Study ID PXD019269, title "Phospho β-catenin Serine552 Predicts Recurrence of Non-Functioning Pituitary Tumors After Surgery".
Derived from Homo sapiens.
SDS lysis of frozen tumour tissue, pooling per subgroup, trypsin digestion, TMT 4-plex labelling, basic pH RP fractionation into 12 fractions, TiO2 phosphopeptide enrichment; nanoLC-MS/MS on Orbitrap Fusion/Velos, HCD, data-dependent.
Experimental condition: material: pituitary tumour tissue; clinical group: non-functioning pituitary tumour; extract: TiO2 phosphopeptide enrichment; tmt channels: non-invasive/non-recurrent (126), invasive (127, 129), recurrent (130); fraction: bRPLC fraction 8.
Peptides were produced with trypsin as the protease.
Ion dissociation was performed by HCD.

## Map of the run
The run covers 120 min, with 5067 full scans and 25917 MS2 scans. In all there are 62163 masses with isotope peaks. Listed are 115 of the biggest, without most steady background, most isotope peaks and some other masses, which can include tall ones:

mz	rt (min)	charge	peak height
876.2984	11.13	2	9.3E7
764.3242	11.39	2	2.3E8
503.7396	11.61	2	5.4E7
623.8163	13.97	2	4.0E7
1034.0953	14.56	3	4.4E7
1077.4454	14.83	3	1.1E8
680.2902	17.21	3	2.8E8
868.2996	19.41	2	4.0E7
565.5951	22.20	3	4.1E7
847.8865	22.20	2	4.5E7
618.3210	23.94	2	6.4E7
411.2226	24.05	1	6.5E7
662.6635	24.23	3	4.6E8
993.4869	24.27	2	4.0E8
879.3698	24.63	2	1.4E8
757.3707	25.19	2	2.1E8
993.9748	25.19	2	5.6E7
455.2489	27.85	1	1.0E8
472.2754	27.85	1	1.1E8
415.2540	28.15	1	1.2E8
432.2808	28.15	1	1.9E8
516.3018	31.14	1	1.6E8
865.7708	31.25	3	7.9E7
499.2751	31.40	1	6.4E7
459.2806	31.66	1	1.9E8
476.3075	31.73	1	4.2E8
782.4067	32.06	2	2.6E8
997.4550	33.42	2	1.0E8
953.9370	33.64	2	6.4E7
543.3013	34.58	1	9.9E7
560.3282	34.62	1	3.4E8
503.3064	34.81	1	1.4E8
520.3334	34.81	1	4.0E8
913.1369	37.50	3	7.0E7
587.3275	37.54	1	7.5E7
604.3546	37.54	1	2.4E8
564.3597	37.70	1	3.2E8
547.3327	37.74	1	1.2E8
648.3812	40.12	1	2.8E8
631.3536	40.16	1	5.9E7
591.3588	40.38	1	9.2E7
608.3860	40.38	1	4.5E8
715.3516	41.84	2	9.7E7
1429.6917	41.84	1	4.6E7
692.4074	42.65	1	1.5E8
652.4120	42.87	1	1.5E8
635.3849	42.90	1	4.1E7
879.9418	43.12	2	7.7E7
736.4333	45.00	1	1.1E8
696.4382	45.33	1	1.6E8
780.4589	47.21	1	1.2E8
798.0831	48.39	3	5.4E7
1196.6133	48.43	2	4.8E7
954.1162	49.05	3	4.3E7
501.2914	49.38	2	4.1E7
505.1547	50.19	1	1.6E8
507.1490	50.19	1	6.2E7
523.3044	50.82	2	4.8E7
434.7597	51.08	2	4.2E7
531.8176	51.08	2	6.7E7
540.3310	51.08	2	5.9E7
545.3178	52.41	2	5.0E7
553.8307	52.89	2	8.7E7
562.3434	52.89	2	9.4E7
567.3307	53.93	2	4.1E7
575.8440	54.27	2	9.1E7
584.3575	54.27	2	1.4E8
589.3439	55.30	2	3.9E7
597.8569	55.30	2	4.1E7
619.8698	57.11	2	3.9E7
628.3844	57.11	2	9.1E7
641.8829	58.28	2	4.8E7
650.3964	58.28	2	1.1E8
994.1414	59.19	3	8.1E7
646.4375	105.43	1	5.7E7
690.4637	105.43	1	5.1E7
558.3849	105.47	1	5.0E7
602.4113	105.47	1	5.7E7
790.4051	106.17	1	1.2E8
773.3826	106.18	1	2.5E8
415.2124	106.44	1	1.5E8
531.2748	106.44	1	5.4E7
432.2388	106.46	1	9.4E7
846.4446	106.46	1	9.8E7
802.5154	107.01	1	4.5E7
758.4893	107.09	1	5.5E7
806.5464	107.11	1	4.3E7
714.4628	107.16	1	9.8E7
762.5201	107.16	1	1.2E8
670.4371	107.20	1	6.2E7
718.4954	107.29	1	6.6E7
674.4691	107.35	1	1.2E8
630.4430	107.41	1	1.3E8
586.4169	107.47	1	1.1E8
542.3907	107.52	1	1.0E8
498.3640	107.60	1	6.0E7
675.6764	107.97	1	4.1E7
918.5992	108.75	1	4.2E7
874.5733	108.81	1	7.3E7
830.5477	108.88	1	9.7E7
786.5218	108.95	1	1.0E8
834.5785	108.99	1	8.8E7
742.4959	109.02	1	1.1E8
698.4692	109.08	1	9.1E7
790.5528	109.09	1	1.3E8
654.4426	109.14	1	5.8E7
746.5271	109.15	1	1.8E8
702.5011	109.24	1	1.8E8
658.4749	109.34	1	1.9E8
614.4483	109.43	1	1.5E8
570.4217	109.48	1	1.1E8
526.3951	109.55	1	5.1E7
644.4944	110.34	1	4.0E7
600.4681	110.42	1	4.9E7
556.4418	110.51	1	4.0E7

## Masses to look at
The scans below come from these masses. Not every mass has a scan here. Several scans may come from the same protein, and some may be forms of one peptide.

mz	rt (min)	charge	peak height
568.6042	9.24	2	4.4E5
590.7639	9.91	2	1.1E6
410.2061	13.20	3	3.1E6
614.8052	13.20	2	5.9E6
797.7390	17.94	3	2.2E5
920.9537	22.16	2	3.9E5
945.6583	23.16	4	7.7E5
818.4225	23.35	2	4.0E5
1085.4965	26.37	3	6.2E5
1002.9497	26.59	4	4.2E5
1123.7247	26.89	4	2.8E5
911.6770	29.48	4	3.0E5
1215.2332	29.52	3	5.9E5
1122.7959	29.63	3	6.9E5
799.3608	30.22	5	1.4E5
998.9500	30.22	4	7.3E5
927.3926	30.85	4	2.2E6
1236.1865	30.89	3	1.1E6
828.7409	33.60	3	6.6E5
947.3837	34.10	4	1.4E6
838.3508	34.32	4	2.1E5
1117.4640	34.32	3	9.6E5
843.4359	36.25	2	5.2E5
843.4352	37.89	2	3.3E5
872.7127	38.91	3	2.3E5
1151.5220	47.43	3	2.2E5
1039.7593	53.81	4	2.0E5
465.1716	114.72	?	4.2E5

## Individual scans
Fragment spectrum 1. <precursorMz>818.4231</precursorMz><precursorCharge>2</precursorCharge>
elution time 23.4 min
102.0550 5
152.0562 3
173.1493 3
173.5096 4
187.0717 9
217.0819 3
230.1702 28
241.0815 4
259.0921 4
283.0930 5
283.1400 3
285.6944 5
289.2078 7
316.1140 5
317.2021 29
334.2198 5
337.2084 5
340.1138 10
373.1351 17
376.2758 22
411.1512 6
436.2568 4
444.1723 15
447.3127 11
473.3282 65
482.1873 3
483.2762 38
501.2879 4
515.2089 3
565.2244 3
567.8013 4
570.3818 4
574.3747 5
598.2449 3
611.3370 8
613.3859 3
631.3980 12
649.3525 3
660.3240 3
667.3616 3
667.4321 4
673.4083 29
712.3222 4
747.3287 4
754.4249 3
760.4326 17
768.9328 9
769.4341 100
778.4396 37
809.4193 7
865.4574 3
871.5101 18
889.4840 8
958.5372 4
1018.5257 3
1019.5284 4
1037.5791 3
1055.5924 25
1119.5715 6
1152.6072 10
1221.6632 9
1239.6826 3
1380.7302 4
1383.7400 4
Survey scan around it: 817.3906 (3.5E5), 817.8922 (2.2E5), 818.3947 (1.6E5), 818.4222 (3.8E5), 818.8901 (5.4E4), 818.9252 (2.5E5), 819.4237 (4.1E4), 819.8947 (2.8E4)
Peaks accounted for:
y_1 376.2758
y_2 447.3127
y_4 673.4083
y_6 871.5101
y_6++ 436.2568
y_7 958.5372
y_8 1055.5924
y_10++ 660.3240
b_1 317.2021
y_8-H2O 1037.5791
y_10-H3PO4 1221.6632
y_10-H3PO4++ 611.3370
b_3-H3PO4 483.2762
b_5-H3PO4 667.3616
b_5-H2O 747.3287
b_7-H3PO4 865.4574
a_1 289.2078
prec-H3PO4++ 769.4341
prec-H2O++ 809.4193
imm. E 102.0550
whole tag 230.1702
Candidates, best first:
#1 (+229.16)-SPS(+79.97)PSPTPEAK(+229.16): 99%
From: SWI/SNF complex subunit SMARCC2 (SMARCC2, Q8TAQ2)

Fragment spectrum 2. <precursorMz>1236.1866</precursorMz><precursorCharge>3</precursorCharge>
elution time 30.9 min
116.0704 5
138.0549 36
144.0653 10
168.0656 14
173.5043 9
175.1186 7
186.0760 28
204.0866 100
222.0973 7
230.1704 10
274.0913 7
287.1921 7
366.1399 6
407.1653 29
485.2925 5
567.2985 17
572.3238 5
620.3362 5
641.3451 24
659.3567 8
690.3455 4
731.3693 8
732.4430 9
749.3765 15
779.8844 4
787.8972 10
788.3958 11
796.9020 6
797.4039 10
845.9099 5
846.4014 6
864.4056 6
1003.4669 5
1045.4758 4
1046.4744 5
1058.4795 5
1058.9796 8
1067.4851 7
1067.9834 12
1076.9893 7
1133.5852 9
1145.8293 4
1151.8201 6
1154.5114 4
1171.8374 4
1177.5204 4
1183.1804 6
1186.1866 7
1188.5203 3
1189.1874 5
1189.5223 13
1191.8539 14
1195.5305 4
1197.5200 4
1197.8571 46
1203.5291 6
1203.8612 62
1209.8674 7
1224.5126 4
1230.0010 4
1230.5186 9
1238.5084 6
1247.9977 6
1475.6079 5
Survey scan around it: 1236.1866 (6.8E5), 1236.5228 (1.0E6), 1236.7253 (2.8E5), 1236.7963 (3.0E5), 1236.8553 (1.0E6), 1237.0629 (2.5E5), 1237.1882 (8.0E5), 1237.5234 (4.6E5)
Peaks accounted for:
y_1 175.1186
y_6 620.3362
y_7 749.3765
y_8 864.4056
y_10 1133.5852
y_10++ 567.2985
b_1 287.1921
b_3 485.2925
b_4 572.3238
b_5 659.3567
b_8 1045.4758
b_12 1475.6079
y_7-H2O 731.3693
y_8-H2O 846.4014
y_14-H3PO4++ 787.8972
y_19-H3PO4++ 1067.4851
b_5-H2O 641.3451
b_21-H3PO4++ 1238.5084
prec-H3PO4+++ 1203.5291
prec-NH3+++ 1230.5186
whole tag 230.1704
y_14-H3PO4++ M+1 788.3958
y_19-H3PO4++ M+1 1067.9834
Candidates, best first:
#1 (+229.16)-GPTSSPC(+57.02)EEEGDEGEEDRTS(+79.97)DLRDEASSVTR: 50%
#2 (+229.16)-GPTSSPC(+57.02)EEEGDEGEEDRT(+79.97)SDLRDEASSVTR: 35%
The fragments leave the site open.
From: Zinc finger CCCH domain-containing protein 18 (ZC3H18, Q86VM9)

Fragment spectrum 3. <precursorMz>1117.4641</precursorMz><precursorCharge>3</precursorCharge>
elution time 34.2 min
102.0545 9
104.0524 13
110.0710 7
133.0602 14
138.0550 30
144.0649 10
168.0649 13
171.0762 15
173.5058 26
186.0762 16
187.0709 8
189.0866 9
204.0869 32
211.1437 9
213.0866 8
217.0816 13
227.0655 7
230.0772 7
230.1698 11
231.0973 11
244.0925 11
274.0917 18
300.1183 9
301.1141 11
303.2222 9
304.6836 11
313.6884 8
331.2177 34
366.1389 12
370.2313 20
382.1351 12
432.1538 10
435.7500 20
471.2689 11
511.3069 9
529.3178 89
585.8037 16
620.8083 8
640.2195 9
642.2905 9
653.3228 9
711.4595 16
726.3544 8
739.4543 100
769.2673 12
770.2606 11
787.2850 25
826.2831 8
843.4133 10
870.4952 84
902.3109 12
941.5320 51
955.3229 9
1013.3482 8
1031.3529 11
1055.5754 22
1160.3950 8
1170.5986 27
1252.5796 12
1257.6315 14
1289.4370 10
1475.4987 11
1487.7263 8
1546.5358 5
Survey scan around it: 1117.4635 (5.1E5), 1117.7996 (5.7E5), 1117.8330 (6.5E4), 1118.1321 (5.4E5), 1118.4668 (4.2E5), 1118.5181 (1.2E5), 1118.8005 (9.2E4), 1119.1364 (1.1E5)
Peaks accounted for:
y_1 133.0602
y_7 787.2850
y_8 902.3109
y_9 1031.3529
y_10 1160.3950
y_11 1289.4370
y_13 1475.4987
y_14 1546.5358
b_1 331.2177
b_3 529.3178
b_5 739.4543
b_6 870.4952
b_7 941.5320
b_8 1055.5754
b_9 1170.5986
b_10 1257.6315
b_12 1487.7263
y_2-H2O 244.0925
y_7-H2O 769.2673
y_7-NH3 770.2606
y_9-H2O 1013.3482
b_3-H2O 511.3069
a_1 303.2222
a_5 711.4595
internal-ST-H2O 171.0762
internal-GE 187.0709
internal-ST 189.0866
internal-PL 211.1437
internal-TE-H2O 213.0866
internal-SE 217.0816
internal-ND 230.0772
internal-TE 231.0973
internal-AND 301.1141
internal-EDH 382.1351
internal-MAND 432.1538
internal-PLMAND 642.2905
imm. E 102.0545
imm. M 104.0524
imm. H 110.0710
whole tag 230.1698
Candidates, best first:
#1 (+229.16)-TPTPLMANDSTETSEAGEEEEDHEGDSEN: 99%
From: Synaptic vesicle membrane protein VAT-1 homolog-like (VAT1L, Q9HCJ6)

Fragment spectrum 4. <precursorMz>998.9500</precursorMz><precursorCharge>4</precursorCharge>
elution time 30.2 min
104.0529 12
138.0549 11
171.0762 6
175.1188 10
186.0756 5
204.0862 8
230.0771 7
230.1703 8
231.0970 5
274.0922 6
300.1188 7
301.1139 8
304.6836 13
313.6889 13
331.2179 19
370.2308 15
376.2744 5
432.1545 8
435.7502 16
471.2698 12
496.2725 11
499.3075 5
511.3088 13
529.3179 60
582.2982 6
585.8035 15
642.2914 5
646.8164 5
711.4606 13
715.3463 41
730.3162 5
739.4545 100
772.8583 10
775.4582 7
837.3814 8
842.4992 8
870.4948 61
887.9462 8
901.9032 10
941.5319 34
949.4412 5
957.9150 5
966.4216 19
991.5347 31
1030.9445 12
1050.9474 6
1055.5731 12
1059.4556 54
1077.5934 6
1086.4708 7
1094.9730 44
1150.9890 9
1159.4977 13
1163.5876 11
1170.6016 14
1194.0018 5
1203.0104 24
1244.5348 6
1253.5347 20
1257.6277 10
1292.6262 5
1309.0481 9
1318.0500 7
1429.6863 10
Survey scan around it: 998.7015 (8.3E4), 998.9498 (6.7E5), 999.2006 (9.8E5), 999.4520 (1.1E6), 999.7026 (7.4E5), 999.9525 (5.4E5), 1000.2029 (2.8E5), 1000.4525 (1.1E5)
Compared with scan 3, this peptide measures about 642.40 Da heavier. Shared peaks include that scan's b_1, b_3, b_5, b_6, b_7, b_8, b_9 and b_10. Shifted by that mass: scan 3's y_1 to 775.4582 (y_4 here), y_7 to 1429.6863 (y_10 here).
Peaks accounted for:
y_1 175.1188
y_4 775.4582
y_6 991.5347
y_6++ 496.2725
y_8 1163.5876
y_8++ 582.2982
y_9 1292.6262
y_9++ 646.8164
y_10 1429.6863
y_10++ 715.3463
y_11++ 772.8583
y_12++ 837.3814
y_13++ 901.9032
y_14++ 966.4216
y_15++ 1030.9445
y_16++ 1059.4556
y_17++ 1094.9730
y_17+++ 730.3162
y_18++ 1159.4977
y_19++ 1203.0104
y_20++ 1253.5347
y_21++ 1318.0500
b_1 331.2179
b_3 529.3179
b_5 739.4545
b_6 870.4948
b_7 941.5319
b_8 1055.5731
b_9 1170.6016
b_10 1257.6277
y_14-NH3++ 957.9150
y_16-NH3++ 1050.9474
y_18-NH3++ 1150.9890
y_19-H2O++ 1194.0018
y_20-H2O++ 1244.5348
y_21-H2O++ 1309.0481
b_3-H2O 511.3088
a_5 711.4606
a_6 842.4992
internal-ND 230.0771
internal-TE 231.0970
internal-AND 301.1139
internal-MAND 432.1545
internal-PLMAND 642.2914
imm. M 104.0529
whole tag 230.1703
Candidates, best first:
#1 (+229.16)-TPTPLMANDSTETSEAGEEEEDHEGDSENK(+229.16)ER: 99%
From: Synaptic vesicle membrane protein VAT-1 homolog-like (VAT1L, Q9HCJ6)

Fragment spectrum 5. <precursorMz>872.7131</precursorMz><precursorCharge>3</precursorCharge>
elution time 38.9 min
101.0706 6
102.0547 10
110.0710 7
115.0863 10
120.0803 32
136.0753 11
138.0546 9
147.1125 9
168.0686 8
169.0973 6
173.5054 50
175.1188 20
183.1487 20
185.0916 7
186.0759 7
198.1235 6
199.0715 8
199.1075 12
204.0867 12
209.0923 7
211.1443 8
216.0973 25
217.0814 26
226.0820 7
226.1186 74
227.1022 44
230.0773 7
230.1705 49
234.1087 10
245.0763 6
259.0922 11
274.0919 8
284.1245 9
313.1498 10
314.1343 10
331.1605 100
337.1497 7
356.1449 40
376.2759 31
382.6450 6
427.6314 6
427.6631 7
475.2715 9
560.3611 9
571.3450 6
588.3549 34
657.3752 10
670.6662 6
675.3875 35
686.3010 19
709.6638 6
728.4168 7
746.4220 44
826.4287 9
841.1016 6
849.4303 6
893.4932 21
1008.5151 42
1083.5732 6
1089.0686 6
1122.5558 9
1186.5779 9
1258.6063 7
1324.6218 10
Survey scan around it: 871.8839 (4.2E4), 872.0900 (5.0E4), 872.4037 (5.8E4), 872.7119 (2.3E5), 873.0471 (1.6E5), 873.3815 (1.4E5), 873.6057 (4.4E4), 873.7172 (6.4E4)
Peaks accounted for:
y_2 234.1087
y_3 331.1605
y_6 686.3010
b_3 475.2715
b_4 588.3549
b_5 675.3875
b_6 746.4220
b_7 893.4932
b_8 1008.5151
b_10 1122.5558
b_12 1324.6218
y_2-H2O 216.0973
y_2-NH3 217.0814
y_3-H2O 313.1498
y_3-NH3 314.1343
b_5-H2O 657.3752
b_6-H2O 728.4168
a_4 560.3611
internal-PQ-CO 198.1235
internal-EP-CO 199.1075
internal-EP-H2O 209.0923
internal-PQ 226.1186
internal-EP 227.1022
internal-DGG 230.0773
internal-EE 259.0922
internal-EPE 356.1449
imm. Q 101.0706
imm. E 102.0547
imm. F 120.0803
whole tag 230.1705
Candidates, best first:
#1 (+229.16)-GSTISAFDGGSDSSSESEPEEPQS: 90%
From: Protein max (MAX, P61244)

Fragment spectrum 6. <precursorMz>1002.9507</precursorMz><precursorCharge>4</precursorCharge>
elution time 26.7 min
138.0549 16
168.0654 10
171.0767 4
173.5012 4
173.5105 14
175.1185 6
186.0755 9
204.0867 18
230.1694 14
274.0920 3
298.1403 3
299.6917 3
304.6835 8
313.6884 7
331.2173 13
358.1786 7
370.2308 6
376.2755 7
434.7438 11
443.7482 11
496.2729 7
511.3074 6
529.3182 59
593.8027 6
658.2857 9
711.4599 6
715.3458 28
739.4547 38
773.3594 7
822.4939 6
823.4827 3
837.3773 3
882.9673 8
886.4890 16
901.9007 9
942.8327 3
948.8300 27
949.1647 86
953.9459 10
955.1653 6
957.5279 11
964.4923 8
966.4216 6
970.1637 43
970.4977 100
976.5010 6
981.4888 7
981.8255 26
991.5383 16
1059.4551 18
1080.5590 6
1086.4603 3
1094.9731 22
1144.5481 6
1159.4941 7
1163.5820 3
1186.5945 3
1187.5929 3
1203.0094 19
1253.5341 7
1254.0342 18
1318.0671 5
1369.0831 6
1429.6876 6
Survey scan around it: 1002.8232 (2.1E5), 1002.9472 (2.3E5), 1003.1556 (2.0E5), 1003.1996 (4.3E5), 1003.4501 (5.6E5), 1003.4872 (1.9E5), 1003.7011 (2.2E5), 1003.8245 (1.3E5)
Compared with scan 4, this peptide measures about 16.00 Da heavier. Recurring here: scan 4's y_13++, y_14++, y_16++, y_17++, y_18++, y_19++, y_20++ and y_21++. Shifted by that mass: that scan's b_6 to 886.4890, b_7 to 957.5279, b_9 to 1186.5945.
Peaks accounted for:
y_1 175.1185
y_6 991.5383
y_6++ 496.2729
y_8 1163.5820
y_10 1429.6876
y_10++ 715.3458
y_12++ 837.3773
y_13++ 901.9007
y_14++ 966.4216
y_16++ 1059.4551
y_17++ 1094.9731
y_18++ 1159.4941
y_19++ 1203.0094
y_20++ 1253.5341
y_21++ 1318.0671
b_1 331.2173
b_3 529.3182
b_5 739.4547
b_6 886.4890
b_7 957.5279
b_9 1186.5945
y_5-H2O++ 443.7482
y_17-NH3++ 1086.4603
b_3-H2O 511.3074
b_6-CH4SO 822.4939
a_5 711.4599
internal-PLM(+15.99) 358.1786
internal-PLM(+15.99)AND 658.2857
whole tag 230.1694
b_9 M+1 1187.5929
y_20++ M+1 1254.0342
Candidates, best first:
#1 (+229.16)-TPTPLM(+15.99)ANDSTETSEAGEEEEDHEGDSENK(+229.16)ER: 99%
From: Synaptic vesicle membrane protein VAT-1 homolog-like (VAT1L, Q9HCJ6)

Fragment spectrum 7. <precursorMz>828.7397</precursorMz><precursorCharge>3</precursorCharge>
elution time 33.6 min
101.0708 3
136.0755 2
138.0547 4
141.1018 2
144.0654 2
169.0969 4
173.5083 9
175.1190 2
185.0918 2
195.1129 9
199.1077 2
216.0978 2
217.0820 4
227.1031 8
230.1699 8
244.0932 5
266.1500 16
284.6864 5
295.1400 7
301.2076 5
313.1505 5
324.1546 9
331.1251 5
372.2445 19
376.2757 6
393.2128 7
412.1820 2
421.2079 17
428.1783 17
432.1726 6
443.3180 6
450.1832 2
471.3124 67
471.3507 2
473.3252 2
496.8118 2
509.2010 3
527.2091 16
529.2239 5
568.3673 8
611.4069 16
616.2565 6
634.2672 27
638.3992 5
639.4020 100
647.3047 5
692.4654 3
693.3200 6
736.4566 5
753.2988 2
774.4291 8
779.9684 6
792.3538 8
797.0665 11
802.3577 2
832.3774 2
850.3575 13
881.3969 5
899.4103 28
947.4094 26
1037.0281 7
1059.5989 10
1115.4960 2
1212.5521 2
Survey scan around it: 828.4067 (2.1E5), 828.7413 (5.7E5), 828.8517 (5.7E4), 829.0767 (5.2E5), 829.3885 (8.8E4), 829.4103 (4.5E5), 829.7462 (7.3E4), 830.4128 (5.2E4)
Peaks accounted for:
y_4 450.1832
y_6 634.2672
y_8 802.3577
y_9 899.4103
b_1 301.2076
b_2 372.2445
b_3 471.3124
b_4 568.3673
b_5 639.4020
b_6 736.4566
b_9 1059.5989
y_4-H2O 432.1726
y_6-H2O 616.2565
y_9-H2O 881.3969
a_3 443.3180
a_5 611.4069
internal-PA-CO 141.1018
internal-PA 169.0969
internal-PS 185.0918
internal-PP 195.1129
internal-PE-CO 199.1077
internal-SQ 216.0978
internal-DT 217.0820
internal-PE 227.1031
internal-QD 244.0932
internal-PAP 266.1500
internal-PSQ-H2O 295.1400
internal-PSQ 313.1505
internal-PPE 324.1546
internal-SQD 331.1251
internal-PEGQ 412.1820
internal-PPPE 421.2079
internal-PSQD 428.1783
internal-PEGQD 527.2091
internal-PSQDT 529.2239
internal-PPPEPE 647.3047
imm. Q 101.0708
whole tag 230.1699
Candidates, best first:
#1 (+229.16)-AAVPAPPPEPEGQDPPAPSQDTS: 99%
From: Biorientation of chromosomes in cell division protein 1 (BOD1, Q96IK1)

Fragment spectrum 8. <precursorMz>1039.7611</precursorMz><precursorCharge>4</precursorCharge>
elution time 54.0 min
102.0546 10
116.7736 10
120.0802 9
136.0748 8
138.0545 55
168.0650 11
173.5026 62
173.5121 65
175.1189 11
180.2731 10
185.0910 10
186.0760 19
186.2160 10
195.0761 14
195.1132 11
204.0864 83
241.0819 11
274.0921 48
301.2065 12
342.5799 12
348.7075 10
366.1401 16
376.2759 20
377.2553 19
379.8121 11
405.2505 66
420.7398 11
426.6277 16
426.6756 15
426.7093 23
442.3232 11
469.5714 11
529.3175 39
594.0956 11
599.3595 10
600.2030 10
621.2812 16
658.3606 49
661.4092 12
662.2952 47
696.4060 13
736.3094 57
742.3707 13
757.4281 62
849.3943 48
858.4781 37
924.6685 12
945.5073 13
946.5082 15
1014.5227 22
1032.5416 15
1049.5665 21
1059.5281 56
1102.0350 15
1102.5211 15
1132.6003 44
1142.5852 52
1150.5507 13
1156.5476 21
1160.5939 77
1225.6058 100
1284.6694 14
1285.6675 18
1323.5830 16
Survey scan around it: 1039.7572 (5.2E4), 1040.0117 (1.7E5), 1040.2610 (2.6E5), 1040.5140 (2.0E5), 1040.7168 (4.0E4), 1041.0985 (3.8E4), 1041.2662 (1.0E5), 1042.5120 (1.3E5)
Peaks accounted for:
y_1 175.1189
y_5 621.2812
y_6 736.3094
y_7 849.3943
y_9 1059.5281
y_11 1323.5830
y_11++ 662.2952
b_1 301.2065
b_3 529.3175
b_4 658.3606
b_5 757.4281
b_6 858.4781
b_7 945.5073
b_8 1032.5416
b_9 1160.5939
y_11-H3PO4 1225.6058
y_20-H3PO4++ 1102.0350
y_21-H3PO4++ 1150.5507
b_8-H2O 1014.5227
b_9-H2O 1142.5852
a_9 1132.6003
internal-PP 195.1132
internal-PPPL 405.2505
imm. E 102.0546
b_7 M+1 946.5082
Candidates, best first:
#1 (+229.16)-ALDEVTSSQPPPLPPPPPPAQETQEPS(+79.97)PILDSEETR: 90%
From: Drebrin (DBN1, Q16643)

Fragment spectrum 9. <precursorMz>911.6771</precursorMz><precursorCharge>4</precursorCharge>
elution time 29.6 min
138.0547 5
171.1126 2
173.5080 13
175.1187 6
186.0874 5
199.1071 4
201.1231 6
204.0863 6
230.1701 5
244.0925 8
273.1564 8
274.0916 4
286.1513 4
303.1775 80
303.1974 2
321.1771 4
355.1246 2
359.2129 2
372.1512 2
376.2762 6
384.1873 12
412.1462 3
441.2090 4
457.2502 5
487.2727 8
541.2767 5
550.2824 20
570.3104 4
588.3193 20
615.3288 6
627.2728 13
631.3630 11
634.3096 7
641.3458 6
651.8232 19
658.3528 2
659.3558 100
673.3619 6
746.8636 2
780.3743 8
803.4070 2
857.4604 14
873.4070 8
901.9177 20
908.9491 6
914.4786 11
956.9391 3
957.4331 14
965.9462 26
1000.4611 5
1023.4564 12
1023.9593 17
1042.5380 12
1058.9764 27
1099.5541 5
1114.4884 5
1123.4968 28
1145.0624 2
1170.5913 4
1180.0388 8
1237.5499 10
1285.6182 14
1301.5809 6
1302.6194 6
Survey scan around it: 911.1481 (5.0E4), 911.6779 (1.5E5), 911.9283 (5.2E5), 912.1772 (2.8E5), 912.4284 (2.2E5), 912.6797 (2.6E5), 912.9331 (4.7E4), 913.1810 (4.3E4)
Peaks accounted for:
y_1 175.1187
y_2 303.1775
y_6 673.3619
y_11++ 651.8232
y_14++ 780.3743
y_16++ 873.4070
y_17++ 901.9177
y_18++ 965.9462
y_19++ 1023.4564
y_20++ 1058.9764
y_21++ 1123.4968
y_22++ 1180.0388
y_23++ 1237.5499
y_25++ 1301.5809
b_1 359.2129
b_2 487.2727
b_3 588.3193
b_4 659.3558
b_6 857.4604
b_7 914.4786
b_8 1042.5380
b_9 1099.5541
b_10 1170.5913
b_11 1285.6182
y_2-NH3 286.1513
y_18-H2O++ 956.9391
y_18-NH3++ 957.4331
y_21-H2O++ 1114.4884
b_3-H2O 570.3104
b_4-H2O 641.3458
a_4 631.3630
internal-PT-CO 171.1126
internal-GQ 186.0874
internal-PT 199.1071
internal-DQ 244.0925
internal-QGAD 372.1512
internal-PTGQ 384.1873
internal-PTGQG 441.2090
whole tag 230.1701
y_19++ M+1 1023.9593
Candidates, best first:
#1 (+229.16)-EQTAPTGQGADIEADQGGEAADSQREEAIADQR: 99%
From: Coiled-coil domain-containing protein 8 (CCDC8, Q9H0W5)

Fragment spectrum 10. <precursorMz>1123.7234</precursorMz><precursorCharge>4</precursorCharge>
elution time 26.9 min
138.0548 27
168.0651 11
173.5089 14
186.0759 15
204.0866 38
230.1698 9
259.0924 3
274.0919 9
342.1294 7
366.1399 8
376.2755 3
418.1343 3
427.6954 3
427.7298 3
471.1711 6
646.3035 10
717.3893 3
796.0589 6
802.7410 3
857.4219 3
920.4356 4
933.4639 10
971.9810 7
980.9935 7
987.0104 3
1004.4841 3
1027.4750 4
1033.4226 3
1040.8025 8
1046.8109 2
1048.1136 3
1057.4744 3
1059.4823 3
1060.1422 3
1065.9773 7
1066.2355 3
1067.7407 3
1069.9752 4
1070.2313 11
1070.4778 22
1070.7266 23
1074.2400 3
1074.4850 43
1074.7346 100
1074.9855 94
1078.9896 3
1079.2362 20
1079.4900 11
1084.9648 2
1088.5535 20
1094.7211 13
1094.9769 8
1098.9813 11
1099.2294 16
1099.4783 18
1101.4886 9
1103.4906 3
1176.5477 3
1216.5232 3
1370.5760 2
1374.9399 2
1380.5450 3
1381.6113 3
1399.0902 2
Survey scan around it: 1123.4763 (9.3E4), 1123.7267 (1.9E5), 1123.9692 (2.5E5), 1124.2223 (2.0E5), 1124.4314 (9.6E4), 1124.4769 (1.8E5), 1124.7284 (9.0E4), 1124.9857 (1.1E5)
Peaks accounted for:
y_6 717.3893
y_8 933.4639
y_10 1176.5477
y_15++ 980.9935
b_6 857.4219
b_8 1101.4886
y_15-H2O++ 971.9810
b_16-H3PO4++ 1033.4226
prec-H3PO4++++ 1098.9813
whole tag 230.1698
prec-H3PO4++++ M+1 1099.2294
prec-H3PO4++++ M+2 1099.4783
Candidates, best first:
#1 (+229.16)-GPSQEEEDNHS(+79.97)DEEDRAS(+79.97)EPK(+229.16)SQDQDSEVNELSR with an M+1 precursor: 30%
#2 (+229.16)-GPSQEEEDN(+0.98)HS(+79.97)DEEDRAS(+79.97)EPK(+229.16)SQDQDSEVNELSR: 15%
#3 (+229.16)-GPSQEEEDNHS(+79.97)DEEDRASEPK(+229.16)S(+79.97)QDQDSEVNELSR with an M+1 precursor: 10%
From: Zinc finger CCCH domain-containing protein 18 (ZC3H18, Q86VM9), if the peptide is right

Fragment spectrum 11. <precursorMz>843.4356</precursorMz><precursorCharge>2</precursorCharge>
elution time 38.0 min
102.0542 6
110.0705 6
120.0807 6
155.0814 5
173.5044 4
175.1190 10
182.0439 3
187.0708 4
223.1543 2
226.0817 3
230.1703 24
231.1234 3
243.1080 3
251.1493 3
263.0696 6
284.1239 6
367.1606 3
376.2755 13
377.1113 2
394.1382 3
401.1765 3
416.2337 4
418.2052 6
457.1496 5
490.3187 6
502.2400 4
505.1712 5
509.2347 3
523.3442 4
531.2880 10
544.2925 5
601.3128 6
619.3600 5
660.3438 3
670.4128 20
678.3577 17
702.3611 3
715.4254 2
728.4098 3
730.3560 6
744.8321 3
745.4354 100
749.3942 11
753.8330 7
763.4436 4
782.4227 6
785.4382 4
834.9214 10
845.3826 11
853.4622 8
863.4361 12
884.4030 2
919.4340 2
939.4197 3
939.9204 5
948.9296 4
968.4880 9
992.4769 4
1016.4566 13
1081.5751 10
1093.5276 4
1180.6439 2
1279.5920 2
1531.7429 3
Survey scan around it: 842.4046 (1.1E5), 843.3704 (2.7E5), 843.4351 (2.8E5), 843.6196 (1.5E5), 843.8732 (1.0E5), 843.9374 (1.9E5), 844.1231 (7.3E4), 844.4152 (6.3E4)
Peaks accounted for:
y_1 376.2755
y_2 523.3442
y_3 670.4128
y_4 785.4382
b_7 1016.4566
b_6-NH3 884.4030
prec-NH3++ 834.9214
imm. F 120.0807
whole tag 230.1703
Candidates, best first:
#1 (+229.16)-NNNSNQN(+0.98)FFK(+229.16): 70%
From: General vesicular transport factor p115 (USO1, O60763), if the peptide is right

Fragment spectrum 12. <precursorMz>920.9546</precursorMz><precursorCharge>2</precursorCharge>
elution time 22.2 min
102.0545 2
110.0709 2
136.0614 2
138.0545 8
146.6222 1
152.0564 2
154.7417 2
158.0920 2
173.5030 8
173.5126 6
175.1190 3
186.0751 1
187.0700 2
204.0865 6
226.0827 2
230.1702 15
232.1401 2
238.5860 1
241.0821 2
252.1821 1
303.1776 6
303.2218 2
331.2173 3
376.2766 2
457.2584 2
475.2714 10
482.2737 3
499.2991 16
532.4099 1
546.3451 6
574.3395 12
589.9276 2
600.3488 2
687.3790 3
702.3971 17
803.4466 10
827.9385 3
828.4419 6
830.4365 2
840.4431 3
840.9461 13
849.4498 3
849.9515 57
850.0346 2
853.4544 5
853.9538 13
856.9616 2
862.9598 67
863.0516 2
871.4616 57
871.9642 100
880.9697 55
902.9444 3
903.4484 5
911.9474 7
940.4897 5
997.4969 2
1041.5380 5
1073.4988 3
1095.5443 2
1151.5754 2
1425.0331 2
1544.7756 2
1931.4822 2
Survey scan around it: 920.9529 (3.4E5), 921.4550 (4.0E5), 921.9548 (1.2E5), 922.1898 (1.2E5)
Peaks accounted for:
y_1 175.1190
y_2 232.1401
y_3 303.1776
y_5 499.2991
y_6 600.3488
y_7 687.3790
y_9 871.4616
b_1 331.2173
b_3 475.2714
b_4 574.3395
b_5 702.3971
b_6 803.4466
y_1-NH3 158.0920
y_5-NH3 482.2737
y_9-H2O 853.4544
y_10-H3PO4 940.4897
y_11-H3PO4 1041.5380
b_3-H2O 457.2584
a_1 303.2218
a_4 546.3451
prec-H3PO4++ 871.9642
prec-H2O++ 911.9474
whole tag 230.1702
Candidates, best first:
#1 (+229.16)-TGSVQTS(+79.97)PSSTPVAGR: 99%
From: Regulating synaptic membrane exocytosis protein 2 (RIMS2, Q9UQ26)

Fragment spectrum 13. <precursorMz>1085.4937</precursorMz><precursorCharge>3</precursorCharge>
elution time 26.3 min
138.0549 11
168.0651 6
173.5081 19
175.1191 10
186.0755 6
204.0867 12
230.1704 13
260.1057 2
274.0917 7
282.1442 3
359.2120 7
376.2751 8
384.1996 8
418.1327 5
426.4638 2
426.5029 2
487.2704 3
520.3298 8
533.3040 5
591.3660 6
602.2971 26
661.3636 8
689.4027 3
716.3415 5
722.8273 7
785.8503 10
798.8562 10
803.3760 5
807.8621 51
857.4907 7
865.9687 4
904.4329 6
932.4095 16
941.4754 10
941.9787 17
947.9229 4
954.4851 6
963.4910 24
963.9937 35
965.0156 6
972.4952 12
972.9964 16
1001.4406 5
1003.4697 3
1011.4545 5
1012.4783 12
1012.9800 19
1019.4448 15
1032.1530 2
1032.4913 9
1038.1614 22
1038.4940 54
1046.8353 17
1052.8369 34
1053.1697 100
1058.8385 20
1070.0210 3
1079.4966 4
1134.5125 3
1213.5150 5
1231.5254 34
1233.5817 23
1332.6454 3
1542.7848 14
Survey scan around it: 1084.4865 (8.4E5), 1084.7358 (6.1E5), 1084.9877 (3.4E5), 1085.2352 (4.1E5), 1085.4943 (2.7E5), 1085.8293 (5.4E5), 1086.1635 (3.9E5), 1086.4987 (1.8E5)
Peaks accounted for:
y_1 175.1191
y_5 533.3040
y_6 661.3636
y_11 1233.5817
y_12 1332.6454
y_14 1542.7848
y_18++ 1012.4783
b_1 359.2120
b_2 487.2704
b_3 602.2971
b_4 716.3415
b_5 803.3760
b_6 932.4095
b_7 1019.4448
b_9 1231.5254
b_11++ 722.8273
b_16++ 1011.4545
y_18-H3PO4++ 963.4910
y_18-H2O++ 1003.4697
b_7-H2O 1001.4406
b_9-H2O 1213.5150
b_13-H3PO4++ 807.8621
prec-H3PO4+++ 1052.8369
prec-H2O+++ 1079.4966
whole tag 230.1704
y_18-H3PO4++ M+1 963.9937
y_18++ M+1 1012.9800
prec-H3PO4+++ M+1 1053.1697
Candidates, best first:
#1 (+229.16)-EQDNSESPN(+0.98)GRT(+79.97)SPLVSQNNEQGSTLR: 90%
From: Probable JmjC domain-containing histone demethylation protein 2C (JMJD1C, Q15652)

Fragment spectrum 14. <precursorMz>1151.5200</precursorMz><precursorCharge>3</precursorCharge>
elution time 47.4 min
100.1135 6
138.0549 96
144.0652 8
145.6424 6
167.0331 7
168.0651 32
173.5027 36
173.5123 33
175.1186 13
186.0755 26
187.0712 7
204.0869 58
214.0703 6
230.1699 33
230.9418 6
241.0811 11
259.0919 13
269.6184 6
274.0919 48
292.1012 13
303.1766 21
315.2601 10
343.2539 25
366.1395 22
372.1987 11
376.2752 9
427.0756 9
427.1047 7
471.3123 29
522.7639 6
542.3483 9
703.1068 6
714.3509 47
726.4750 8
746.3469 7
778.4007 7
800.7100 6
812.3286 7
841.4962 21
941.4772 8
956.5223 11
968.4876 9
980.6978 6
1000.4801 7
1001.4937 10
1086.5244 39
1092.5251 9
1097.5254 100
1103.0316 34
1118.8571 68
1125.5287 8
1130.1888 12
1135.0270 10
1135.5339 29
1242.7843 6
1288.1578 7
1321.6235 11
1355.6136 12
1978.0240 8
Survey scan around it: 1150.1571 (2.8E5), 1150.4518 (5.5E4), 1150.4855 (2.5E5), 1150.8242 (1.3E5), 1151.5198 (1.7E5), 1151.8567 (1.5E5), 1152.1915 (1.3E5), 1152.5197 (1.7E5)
Peaks accounted for:
y_1 175.1186
y_3 303.1766
y_8 812.3286
b_1 343.2539
b_2 471.3123
b_3 542.3483
b_5 726.4750
b_6 841.4962
b_7 956.5223
b_13++ 778.4007
b_17++ 1000.4801
b_20++ 1135.0270
y_4-H3PO4 372.1987
y_8-H3PO4 714.3509
y_12-H3PO4 1086.5244
y_15-H3PO4 1355.6136
a_1 315.2601
prec-H3PO4+++ 1118.8571
prec-CH4SO+++ 1130.1888
whole tag 230.1699
Candidates, best first:
#1 (+229.16)-LQAALDDEEAGGRPAM(+15.99)EPGN(+0.98)GSLDLGGDS(+79.97)AGR: 90%
From: Heterogeneous nuclear ribonucleoprotein U (HNRNPU, Q00839)

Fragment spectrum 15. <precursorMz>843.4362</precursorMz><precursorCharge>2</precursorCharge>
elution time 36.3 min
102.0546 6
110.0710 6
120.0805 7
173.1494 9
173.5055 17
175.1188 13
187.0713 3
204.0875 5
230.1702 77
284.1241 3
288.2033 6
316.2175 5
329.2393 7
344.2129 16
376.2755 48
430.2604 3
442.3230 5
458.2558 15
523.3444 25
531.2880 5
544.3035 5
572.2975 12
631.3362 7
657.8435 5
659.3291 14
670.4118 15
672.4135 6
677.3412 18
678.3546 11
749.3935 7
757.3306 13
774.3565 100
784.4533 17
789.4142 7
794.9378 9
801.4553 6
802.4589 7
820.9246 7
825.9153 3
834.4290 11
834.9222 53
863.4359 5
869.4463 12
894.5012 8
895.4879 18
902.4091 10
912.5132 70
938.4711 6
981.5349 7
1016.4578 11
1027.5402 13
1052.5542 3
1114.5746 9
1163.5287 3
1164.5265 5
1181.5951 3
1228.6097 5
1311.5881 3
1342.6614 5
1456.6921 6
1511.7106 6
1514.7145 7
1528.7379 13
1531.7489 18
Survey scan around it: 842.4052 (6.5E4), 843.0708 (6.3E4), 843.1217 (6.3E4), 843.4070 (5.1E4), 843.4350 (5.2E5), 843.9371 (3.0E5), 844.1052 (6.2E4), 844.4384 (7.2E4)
Peaks accounted for:
y_1 376.2755
y_2 523.3444
y_3 670.4118
y_4 784.4533
y_5 912.5132
y_6 1027.5402
y_7 1114.5746
y_8 1228.6097
y_9 1342.6614
b_1 344.2129
b_2 458.2558
b_3 572.2975
b_4 659.3291
b_5 774.3565
b_6 902.4091
b_7 1016.4578
b_8 1163.5287
y_5-NH3 895.4879
b_5-NH3 757.3306
a_1 316.2175
a_2 430.2604
a_3 544.3035
a_4 631.3362
prec-H2O++ 834.4290
prec-NH3++ 834.9222
imm. F 120.0805
whole tag 230.1702
Candidates, best first:
#1 (+229.16)-NNNSN(+0.98)QNFFK(+229.16): 99%
From: General vesicular transport factor p115 (USO1, O60763)

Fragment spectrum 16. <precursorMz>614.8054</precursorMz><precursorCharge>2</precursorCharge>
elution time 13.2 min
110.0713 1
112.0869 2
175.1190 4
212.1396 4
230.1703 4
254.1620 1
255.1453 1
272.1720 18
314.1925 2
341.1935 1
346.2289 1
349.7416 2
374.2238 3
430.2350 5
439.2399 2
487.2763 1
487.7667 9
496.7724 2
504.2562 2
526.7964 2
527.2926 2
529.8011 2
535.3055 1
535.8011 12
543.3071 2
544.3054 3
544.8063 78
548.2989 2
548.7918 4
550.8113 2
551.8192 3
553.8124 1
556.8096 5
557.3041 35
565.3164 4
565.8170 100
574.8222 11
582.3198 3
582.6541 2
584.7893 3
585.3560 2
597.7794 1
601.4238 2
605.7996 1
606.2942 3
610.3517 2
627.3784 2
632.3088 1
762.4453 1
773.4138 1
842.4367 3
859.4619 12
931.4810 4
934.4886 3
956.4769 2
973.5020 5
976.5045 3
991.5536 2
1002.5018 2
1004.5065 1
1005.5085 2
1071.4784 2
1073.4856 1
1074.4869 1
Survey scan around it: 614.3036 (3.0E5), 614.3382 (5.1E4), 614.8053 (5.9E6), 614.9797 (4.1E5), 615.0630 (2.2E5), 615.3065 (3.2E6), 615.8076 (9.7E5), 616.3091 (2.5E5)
Peaks accounted for:
y_1 175.1190
y_2 272.1720
b_2 374.2238
b_4 627.3784
b_4++ 314.1925
y_2-H2O 254.1620
y_2-NH3 255.1453
y_3-H3PO4 341.1935
y_4-H3PO4 504.2562
b_4-NH3 610.3517
b_5-NH3 773.4138
b_6-H3PO4 859.4619
b_6-H3PO4++ 430.2350
a_2 346.2289
prec-H3PO4++ 565.8170
prec-H2O++ 605.7996
prec-NH3++ 606.2942
imm. R-NH3 112.0869
whole tag 230.1703
Candidates, best first:
#1 (+229.16)-GSPRYS(+79.97)PR: 99%
From: Serine/arginine-rich splicing factor 1 (SRSF1, Q07955)

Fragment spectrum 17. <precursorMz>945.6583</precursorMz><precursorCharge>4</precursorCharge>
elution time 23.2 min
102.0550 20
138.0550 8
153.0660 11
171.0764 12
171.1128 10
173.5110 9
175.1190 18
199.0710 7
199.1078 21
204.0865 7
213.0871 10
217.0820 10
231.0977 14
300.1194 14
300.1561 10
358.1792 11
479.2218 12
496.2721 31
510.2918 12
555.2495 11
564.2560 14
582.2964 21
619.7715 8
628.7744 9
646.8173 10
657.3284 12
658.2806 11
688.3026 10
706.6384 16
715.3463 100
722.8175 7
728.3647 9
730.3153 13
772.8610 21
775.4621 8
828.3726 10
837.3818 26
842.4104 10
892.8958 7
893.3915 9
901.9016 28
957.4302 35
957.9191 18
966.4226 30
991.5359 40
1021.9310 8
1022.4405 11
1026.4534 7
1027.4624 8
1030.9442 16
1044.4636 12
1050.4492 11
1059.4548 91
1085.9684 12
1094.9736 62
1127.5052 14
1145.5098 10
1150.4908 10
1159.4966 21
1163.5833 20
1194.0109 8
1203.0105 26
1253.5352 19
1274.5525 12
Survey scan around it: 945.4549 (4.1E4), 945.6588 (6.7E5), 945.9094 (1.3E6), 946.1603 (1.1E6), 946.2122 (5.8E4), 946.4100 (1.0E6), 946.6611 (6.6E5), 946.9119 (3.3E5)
Relative to scan 6, this peptide measures about 229.17 Da lighter. Recurring here: that scan's y_12++, y_13++, y_14++, y_16++, y_17++, y_18++, y_19++ and y_20++. Moved by the same mass: scan 6's b_3 to 300.1561, b_5 to 510.2918, b_6 to 657.3284, b_7 to 728.3647, b_9 to 957.4302.
Peaks accounted for:
y_1 175.1190
y_4 775.4621
y_6 991.5359
y_6++ 496.2721
y_8 1163.5833
y_8++ 582.2964
y_9++ 646.8173
y_10++ 715.3463
y_11++ 772.8610
y_12++ 837.3818
y_13++ 901.9016
y_14++ 966.4226
y_15++ 1030.9442
y_16++ 1059.4548
y_16+++ 706.6384
y_17++ 1094.9736
y_17+++ 730.3153
y_18++ 1159.4966
y_19++ 1203.0105
y_20++ 1253.5352
b_2 199.1078
b_3 300.1561
b_5 510.2918
b_6 657.3284
b_7 728.3647
b_8 842.4104
b_9 957.4302
b_10 1044.4636
b_11 1145.5098
b_12 1274.5525
y_12-H2O++ 828.3726
y_13-H2O++ 892.8958
y_13-NH3++ 893.3915
y_14-NH3++ 957.9191
y_15-H2O++ 1021.9310
y_15-NH3++ 1022.4405
y_16-H2O++ 1050.4492
y_17-H2O++ 1085.9684
y_18-H2O++ 1150.4908
y_19-H2O++ 1194.0109
b_10-H2O 1026.4534
b_11-H2O 1127.5052
a_2 171.1128
internal-SE-H2O 199.0710
internal-TE-H2O 213.0871
internal-SE 217.0820
internal-TE 231.0977
internal-PLM(+15.99) 358.1792
imm. E 102.0550
b_10-H2O M+1 1027.4624
Candidates, best first:
#1 TPTPLM(+15.99)ANDSTETSEAGEEEEDHEGDSENK(+229.16)ER: 85%
#2 PTTPLM(+15.99)ANDSTETSEAGEEEEDHEGDSENK(+229.16)ER: 5%
These differ by one swap of neighbours.
From: Synaptic vesicle membrane protein VAT-1 homolog-like (VAT1L, Q9HCJ6)

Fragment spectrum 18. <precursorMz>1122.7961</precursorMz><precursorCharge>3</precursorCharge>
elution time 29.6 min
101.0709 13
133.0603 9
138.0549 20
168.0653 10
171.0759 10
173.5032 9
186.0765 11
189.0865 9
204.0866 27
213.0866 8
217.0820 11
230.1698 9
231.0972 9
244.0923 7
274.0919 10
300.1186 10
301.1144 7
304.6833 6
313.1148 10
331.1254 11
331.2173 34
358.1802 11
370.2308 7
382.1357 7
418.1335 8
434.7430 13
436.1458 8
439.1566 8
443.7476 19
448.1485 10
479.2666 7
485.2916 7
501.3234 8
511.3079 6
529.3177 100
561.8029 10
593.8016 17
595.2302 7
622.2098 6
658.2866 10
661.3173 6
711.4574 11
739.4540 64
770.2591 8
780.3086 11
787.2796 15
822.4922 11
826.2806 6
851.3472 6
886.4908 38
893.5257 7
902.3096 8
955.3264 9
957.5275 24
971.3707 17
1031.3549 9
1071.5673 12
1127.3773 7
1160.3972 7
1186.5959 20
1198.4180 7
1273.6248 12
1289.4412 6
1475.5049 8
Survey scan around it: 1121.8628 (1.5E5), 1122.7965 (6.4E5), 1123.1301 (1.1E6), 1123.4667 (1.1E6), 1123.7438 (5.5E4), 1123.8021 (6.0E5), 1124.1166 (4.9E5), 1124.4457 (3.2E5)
Relative to scan 3, the neutral mass is about 16.00 Da heavier. Recurring here: that scan's b_5, y_1, y_7, y_8, y_9, y_10, y_11 and y_13. Shifted by that mass: scan 3's b_6 to 886.4908, b_7 to 957.5275, b_8 to 1071.5673, b_9 to 1186.5959, b_10 to 1273.6248.
Peaks accounted for:
y_1 133.0603
y_7 787.2796
y_8 902.3096
y_9 1031.3549
y_10 1160.3972
y_11 1289.4412
y_13 1475.5049
b_1 331.2173
b_3 529.3177
b_5 739.4540
b_6 886.4908
b_7 957.5275
b_8 1071.5673
b_9 1186.5959
b_10 1273.6248
y_2-H2O 244.0923
y_3-H2O 331.1254
y_7-NH3 770.2591
b_3-H2O 511.3079
b_6-CH4SO 822.4922
b_7-CH4SO 893.5257
a_3 501.3234
a_5 711.4574
internal-ST-H2O 171.0759
internal-ST 189.0865
internal-TE-H2O 213.0866
internal-SE 217.0820
internal-TE 231.0972
internal-AND 301.1144
internal-PLM(+15.99) 358.1802
internal-EDH 382.1357
internal-DHEG 439.1566
internal-M(+15.99)AND 448.1485
internal-PLM(+15.99)AND 658.2866
whole tag 230.1698
Candidates, best first:
#1 (+229.16)-TPTPLM(+15.99)ANDSTETSEAGEEEEDHEGDSEN: 99%
From: Synaptic vesicle membrane protein VAT-1 homolog-like (VAT1L, Q9HCJ6)

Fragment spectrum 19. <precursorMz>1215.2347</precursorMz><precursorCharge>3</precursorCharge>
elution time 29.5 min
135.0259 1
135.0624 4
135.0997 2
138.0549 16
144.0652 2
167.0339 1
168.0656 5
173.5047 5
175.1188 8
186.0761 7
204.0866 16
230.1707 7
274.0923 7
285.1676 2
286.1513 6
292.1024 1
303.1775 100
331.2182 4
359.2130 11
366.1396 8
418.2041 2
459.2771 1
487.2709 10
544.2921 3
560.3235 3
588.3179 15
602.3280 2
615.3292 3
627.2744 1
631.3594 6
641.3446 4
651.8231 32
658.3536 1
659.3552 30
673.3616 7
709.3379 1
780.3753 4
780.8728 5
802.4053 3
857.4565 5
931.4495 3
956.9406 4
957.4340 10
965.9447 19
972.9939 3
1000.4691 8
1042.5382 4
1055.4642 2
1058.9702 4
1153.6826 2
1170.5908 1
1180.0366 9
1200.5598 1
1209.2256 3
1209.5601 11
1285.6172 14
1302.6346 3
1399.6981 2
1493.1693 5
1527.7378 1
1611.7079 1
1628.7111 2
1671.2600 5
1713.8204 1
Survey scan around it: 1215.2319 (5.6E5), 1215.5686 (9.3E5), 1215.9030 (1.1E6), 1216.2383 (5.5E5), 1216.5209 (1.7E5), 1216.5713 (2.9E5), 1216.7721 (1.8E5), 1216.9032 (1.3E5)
Same neutral mass as scan 9, at another charge and at about the same time. Recurring here: that scan's y_1, y_2, y_6, y_11++, y_14++, y_18++, y_20++ and y_22++.
Peaks accounted for:
y_1 175.1188
y_2 303.1775
y_3 418.2041
y_5 602.3280
y_6 673.3616
y_7 802.4053
y_8 931.4495
y_11 1302.6346
y_11++ 651.8231
y_12++ 709.3379
y_14++ 780.3753
y_18++ 965.9447
y_20++ 1058.9702
y_22++ 1180.0366
y_29++ 1493.1693
b_1 359.2130
b_2 487.2709
b_3 588.3179
b_4 659.3552
b_6 857.4565
b_8 1042.5382
b_10 1170.5908
b_11 1285.6172
b_13 1527.7378
b_15 1713.8204
b_31++ 1671.2600
y_2-H2O 285.1676
y_2-NH3 286.1513
y_18-H2O++ 956.9406
y_18-NH3++ 957.4340
b_4-H2O 641.3446
a_1 331.2182
a_2 459.2771
a_3 560.3235
a_4 631.3594
prec-H2O+++ 1209.2256
prec-NH3+++ 1209.5601
whole tag 230.1707
y_14++ M+1 780.8728
Candidates, best first:
#1 (+229.16)-EQTAPTGQGADIEADQGGEAADSQREEAIADQR: 99%
From: Coiled-coil domain-containing protein 8 (CCDC8, Q9H0W5)

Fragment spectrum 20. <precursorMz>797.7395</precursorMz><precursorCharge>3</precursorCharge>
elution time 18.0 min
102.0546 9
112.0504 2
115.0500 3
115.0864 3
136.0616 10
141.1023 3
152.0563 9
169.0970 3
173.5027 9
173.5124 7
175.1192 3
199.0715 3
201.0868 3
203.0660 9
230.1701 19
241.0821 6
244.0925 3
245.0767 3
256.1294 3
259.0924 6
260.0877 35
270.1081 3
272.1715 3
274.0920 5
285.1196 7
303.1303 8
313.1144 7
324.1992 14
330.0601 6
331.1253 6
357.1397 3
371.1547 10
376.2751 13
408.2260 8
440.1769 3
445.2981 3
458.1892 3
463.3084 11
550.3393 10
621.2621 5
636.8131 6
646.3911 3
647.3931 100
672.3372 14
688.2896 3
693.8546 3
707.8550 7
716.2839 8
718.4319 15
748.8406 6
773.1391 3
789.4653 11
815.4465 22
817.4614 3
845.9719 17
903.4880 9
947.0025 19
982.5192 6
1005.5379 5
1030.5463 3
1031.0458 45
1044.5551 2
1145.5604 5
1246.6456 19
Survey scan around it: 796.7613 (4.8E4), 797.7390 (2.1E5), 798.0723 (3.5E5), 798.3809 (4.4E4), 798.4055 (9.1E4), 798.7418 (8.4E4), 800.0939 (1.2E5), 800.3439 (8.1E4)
Peaks accounted for:
y_1 376.2751
y_2 463.3084
y_3 550.3393
y_4 647.3931
y_4++ 324.1992
y_5 718.4319
y_6 789.4653
y_8 1005.5379
y_11 1246.6456
y_13++ 845.9719
y_14++ 903.4880
y_15++ 947.0025
y_16++ 982.5192
y_17++ 1031.0458
b_2 203.0660
b_3 260.0877
b_4 331.1253
b_10 1145.5604
y_2-H2O 445.2981
b_4-H2O 313.1144
a_4 303.1303
internal-AP-CO 141.1023
internal-AP 169.0970
internal-EA 201.0868
internal-DGA 244.0925
internal-PAS 256.1294
internal-PASD 371.1547
internal-PASDS 458.1892
internal-PASDSK(+229.16) 815.4465
imm. E 102.0546
whole tag 230.1701
Candidates, best first:
#1 SDGAPASDSK(+229.16)PGSSEAAPSSK(+229.16): 99%
From: Brain acid soluble protein 1 (BASP1, P80723)

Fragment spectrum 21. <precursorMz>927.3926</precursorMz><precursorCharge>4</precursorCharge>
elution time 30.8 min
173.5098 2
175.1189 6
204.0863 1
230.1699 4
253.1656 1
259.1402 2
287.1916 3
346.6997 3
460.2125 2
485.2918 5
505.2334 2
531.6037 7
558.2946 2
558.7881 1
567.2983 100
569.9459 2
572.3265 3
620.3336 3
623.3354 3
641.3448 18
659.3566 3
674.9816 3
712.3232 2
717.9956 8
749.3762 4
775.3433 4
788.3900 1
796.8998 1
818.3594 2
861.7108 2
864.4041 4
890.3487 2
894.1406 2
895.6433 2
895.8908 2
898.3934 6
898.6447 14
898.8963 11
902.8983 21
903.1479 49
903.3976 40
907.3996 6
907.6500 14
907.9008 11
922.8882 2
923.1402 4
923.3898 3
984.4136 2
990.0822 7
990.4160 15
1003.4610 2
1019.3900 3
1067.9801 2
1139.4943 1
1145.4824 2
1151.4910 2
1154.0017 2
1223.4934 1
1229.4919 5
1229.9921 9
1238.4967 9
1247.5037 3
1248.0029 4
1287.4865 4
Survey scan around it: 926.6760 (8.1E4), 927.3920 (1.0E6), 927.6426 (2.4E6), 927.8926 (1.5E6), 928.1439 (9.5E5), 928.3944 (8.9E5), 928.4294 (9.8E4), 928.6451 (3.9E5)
Peaks accounted for:
y_1 175.1189
y_6 620.3336
y_7 749.3762
y_8 864.4041
y_10++ 567.2983
y_14++ 796.8998
y_14+++ 531.6037
y_15+++ 569.9459
y_18+++ 674.9816
y_19+++ 717.9956
y_21+++ 775.3433
y_22+++ 818.3594
y_26+++ 990.0822
b_1 287.1916
b_3 485.2918
b_4 572.3265
b_21++ 1287.4865
y_2-NH3 259.1402
y_10-H2O++ 558.2946
y_10-NH3++ 558.7881
y_14-NH3++ 788.3900
y_19-NH3++ 1067.9801
y_21-NH3++ 1154.0017
b_5-H3PO4 641.3448
b_21-H3PO4++ 1238.4967
prec-H3PO4++++ 902.8983
prec-H2O++++ 922.8882
prec-NH3++++ 923.1402
internal-DRTS 460.2125
whole tag 230.1699
prec-H3PO4++++ M+1 903.1479
prec-H3PO4++++ M+2 903.3976
prec-NH3++++ M+1 923.3898
y_26+++ M+1 990.4160
Candidates, best first:
#1 (+229.16)-GPTSS(+79.97)PC(+57.02)EEEGDEGEEDRTSDLRDEASSVTR: 90%
From: Zinc finger CCCH domain-containing protein 18 (ZC3H18, Q86VM9)

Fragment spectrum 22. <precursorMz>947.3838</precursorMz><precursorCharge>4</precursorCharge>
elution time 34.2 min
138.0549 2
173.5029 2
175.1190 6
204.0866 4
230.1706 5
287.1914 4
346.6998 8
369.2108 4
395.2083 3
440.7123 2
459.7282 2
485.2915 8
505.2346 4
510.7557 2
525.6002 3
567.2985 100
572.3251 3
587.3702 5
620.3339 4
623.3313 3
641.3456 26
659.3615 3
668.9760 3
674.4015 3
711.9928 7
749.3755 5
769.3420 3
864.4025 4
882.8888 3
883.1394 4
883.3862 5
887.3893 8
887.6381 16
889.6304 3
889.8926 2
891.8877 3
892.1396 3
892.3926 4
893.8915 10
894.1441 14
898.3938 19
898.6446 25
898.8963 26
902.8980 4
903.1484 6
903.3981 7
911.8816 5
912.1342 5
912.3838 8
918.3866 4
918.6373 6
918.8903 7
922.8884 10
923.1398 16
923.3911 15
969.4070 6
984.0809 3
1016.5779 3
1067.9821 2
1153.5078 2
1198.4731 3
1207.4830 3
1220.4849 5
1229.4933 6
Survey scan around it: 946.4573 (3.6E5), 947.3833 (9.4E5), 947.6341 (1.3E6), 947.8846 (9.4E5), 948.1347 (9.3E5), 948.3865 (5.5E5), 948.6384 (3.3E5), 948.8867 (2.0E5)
Against scan 21, this peptide measures about 79.96 Da heavier. The peaks in common include that scan's b_1, b_3, b_4, y_1, y_6, y_7, y_8 and y_10++.
Peaks accounted for:
y_1 175.1190
y_6 620.3339
y_7 749.3755
y_8 864.4025
y_9++ 510.7557
y_10++ 567.2985
b_1 287.1914
b_3 485.2915
b_4 572.3251
y_21-H3PO4++ 1153.5078
b_5-H3PO4 641.3456
prec-H3PO4++++ 922.8884
whole tag 230.1706
prec-H3PO4++++ M+1 923.1398
prec-H3PO4++++ M+2 923.3911
Candidates, best first:
#1 (+229.16)-GPTSS(+79.97)PC(+57.02)EEEGDEGEEDRTS(+79.97)DLRDEASSVTR: 55%
#2 (+229.16)-GPTSS(+79.97)PC(+57.02)EEEGDEGEEDRT(+79.97)SDLRDEASSVTR: 35%
The fragments leave the site open.
From: Zinc finger CCCH domain-containing protein 18 (ZC3H18, Q86VM9)

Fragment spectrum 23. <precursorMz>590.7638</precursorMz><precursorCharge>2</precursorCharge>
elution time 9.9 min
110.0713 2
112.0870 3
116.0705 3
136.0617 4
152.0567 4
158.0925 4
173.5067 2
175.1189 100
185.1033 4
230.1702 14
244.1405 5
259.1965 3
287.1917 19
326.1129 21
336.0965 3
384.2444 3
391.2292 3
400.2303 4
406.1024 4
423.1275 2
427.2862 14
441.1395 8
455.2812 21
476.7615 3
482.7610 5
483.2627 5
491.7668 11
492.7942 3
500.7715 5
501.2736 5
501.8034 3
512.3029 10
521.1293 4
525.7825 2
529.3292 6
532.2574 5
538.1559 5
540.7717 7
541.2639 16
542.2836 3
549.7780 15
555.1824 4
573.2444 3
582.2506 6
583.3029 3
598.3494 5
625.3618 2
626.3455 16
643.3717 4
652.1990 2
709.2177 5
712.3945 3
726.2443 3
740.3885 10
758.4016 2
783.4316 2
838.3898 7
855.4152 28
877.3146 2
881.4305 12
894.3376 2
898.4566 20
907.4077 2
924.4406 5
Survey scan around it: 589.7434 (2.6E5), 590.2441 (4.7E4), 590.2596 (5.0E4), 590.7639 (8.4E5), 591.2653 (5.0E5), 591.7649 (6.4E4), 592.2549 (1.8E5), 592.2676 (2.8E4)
Peaks accounted for:
y_1 175.1189
y_2 326.1129
y_3 441.1395
y_4 555.1824
y_6 726.2443
y_8 894.3376
b_1 287.1917
b_2 384.2444
b_3 455.2812
b_4 512.3029
b_5 626.3455
b_6 740.3885
b_7 855.4152
y_1-NH3 158.0925
y_3-H2O 423.1275
y_4-NH3 538.1559
y_5-NH3 652.1990
y_6-NH3 709.2177
y_8-NH3 877.3146
b_7-NH3 838.3898
a_1 259.1965
a_3 427.2862
a_5 598.3494
a_6 712.3945
prec-NH3++ 582.2506
imm. R-NH3 112.0870
whole tag 230.1702
Candidates, best first:
#1 (+229.16)-GPAGNNDC(+47.98)R: 90%
From: Serine/arginine-rich splicing factor 1 (SRSF1, Q07955)

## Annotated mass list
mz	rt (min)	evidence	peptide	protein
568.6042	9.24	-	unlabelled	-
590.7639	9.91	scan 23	(+229.16)-GPAGNNDC(+47.98)R	SRSF1
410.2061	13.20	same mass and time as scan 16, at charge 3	(+229.16)-GSPRYS(+79.97)PR	SRSF1
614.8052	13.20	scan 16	(+229.16)-GSPRYS(+79.97)PR	SRSF1
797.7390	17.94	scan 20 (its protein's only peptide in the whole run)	SDGAPASDSK(+229.16)PGSSEAAPSSK(+229.16)	BASP1 (rests on one peptide)
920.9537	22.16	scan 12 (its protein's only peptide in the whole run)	(+229.16)-TGSVQTS(+79.97)PSSTPVAGR	RIMS2 (rests on one peptide)
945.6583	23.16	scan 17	TPTPLM(+15.99)ANDSTETSEAGEEEEDHEGDSENK(+229.16)ER	VAT1L
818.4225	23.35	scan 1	(+229.16)-SPS(+79.97)PSPTPEAK(+229.16)	SMARCC2
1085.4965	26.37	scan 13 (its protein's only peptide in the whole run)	(+229.16)-EQDNSESPN(+0.98)GRT(+79.97)SPLVSQNNEQGSTLR	JMJD1C (rests on one peptide)
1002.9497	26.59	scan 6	(+229.16)-TPTPLM(+15.99)ANDSTETSEAGEEEEDHEGDSENK(+229.16)ER	VAT1L
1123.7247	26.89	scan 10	(+229.16)-GPSQEEEDNHS(+79.97)DEEDRAS(+79.97)EPK(+229.16)SQDQDSEVNELSR with an M+1 precursor (only a guess)	ZC3H18, if the peptide is right
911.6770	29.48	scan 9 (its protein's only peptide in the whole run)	(+229.16)-EQTAPTGQGADIEADQGGEAADSQREEAIADQR	CCDC8 (rests on one peptide)
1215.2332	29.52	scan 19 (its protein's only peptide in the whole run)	(+229.16)-EQTAPTGQGADIEADQGGEAADSQREEAIADQR	CCDC8 (rests on one peptide)
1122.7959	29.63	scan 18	(+229.16)-TPTPLM(+15.99)ANDSTETSEAGEEEEDHEGDSEN	VAT1L
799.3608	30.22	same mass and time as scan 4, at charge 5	(+229.16)-TPTPLMANDSTETSEAGEEEEDHEGDSENK(+229.16)ER	VAT1L
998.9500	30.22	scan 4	(+229.16)-TPTPLMANDSTETSEAGEEEEDHEGDSENK(+229.16)ER	VAT1L
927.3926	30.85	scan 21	(+229.16)-GPTSS(+79.97)PC(+57.02)EEEGDEGEEDRTSDLRDEASSVTR	ZC3H18
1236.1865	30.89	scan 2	(+229.16)-GPTSSPC(+57.02)EEEGDEGEEDRTS(+79.97)DLRDEASSVTR (site uncertain)	ZC3H18
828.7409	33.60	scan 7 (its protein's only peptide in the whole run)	(+229.16)-AAVPAPPPEPEGQDPPAPSQDTS	BOD1 (rests on one peptide)
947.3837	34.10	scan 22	(+229.16)-GPTSS(+79.97)PC(+57.02)EEEGDEGEEDRTS(+79.97)DLRDEASSVTR (site uncertain)	ZC3H18
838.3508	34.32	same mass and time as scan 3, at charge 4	(+229.16)-TPTPLMANDSTETSEAGEEEEDHEGDSEN	VAT1L
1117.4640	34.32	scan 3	(+229.16)-TPTPLMANDSTETSEAGEEEEDHEGDSEN	VAT1L
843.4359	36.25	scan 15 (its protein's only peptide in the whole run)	(+229.16)-NNNSN(+0.98)QNFFK(+229.16)	USO1 (rests on one peptide)
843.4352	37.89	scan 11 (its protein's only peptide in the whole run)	(+229.16)-NNNSNQN(+0.98)FFK(+229.16) (uncertain)	USO1, if the peptide is right (rests on one peptide)
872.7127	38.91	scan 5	(+229.16)-GSTISAFDGGSDSSSESEPEEPQS	MAX
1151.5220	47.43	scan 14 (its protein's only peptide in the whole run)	(+229.16)-LQAALDDEEAGGRPAM(+15.99)EPGN(+0.98)GSLDLGGDS(+79.97)AGR	HNRNPU (rests on one peptide)
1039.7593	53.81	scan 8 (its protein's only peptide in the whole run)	(+229.16)-ALDEVTSSQPPPLPPPPPPAQETQEPS(+79.97)PILDSEETR	DBN1 (rests on one peptide)
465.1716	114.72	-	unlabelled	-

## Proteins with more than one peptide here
- Scans 3, 4, 6, 17 and 18: 2 peptides of Synaptic vesicle membrane protein VAT-1 homolog-like (VAT1L, Q9HCJ6). These scans cover residues 383-414 of its 419 residues.
- Scans 16 and 23: 2 peptides of Serine/arginine-rich splicing factor 1 (SRSF1, Q07955). These scans cover residues 9-17 and 233-240 of its 248 residues.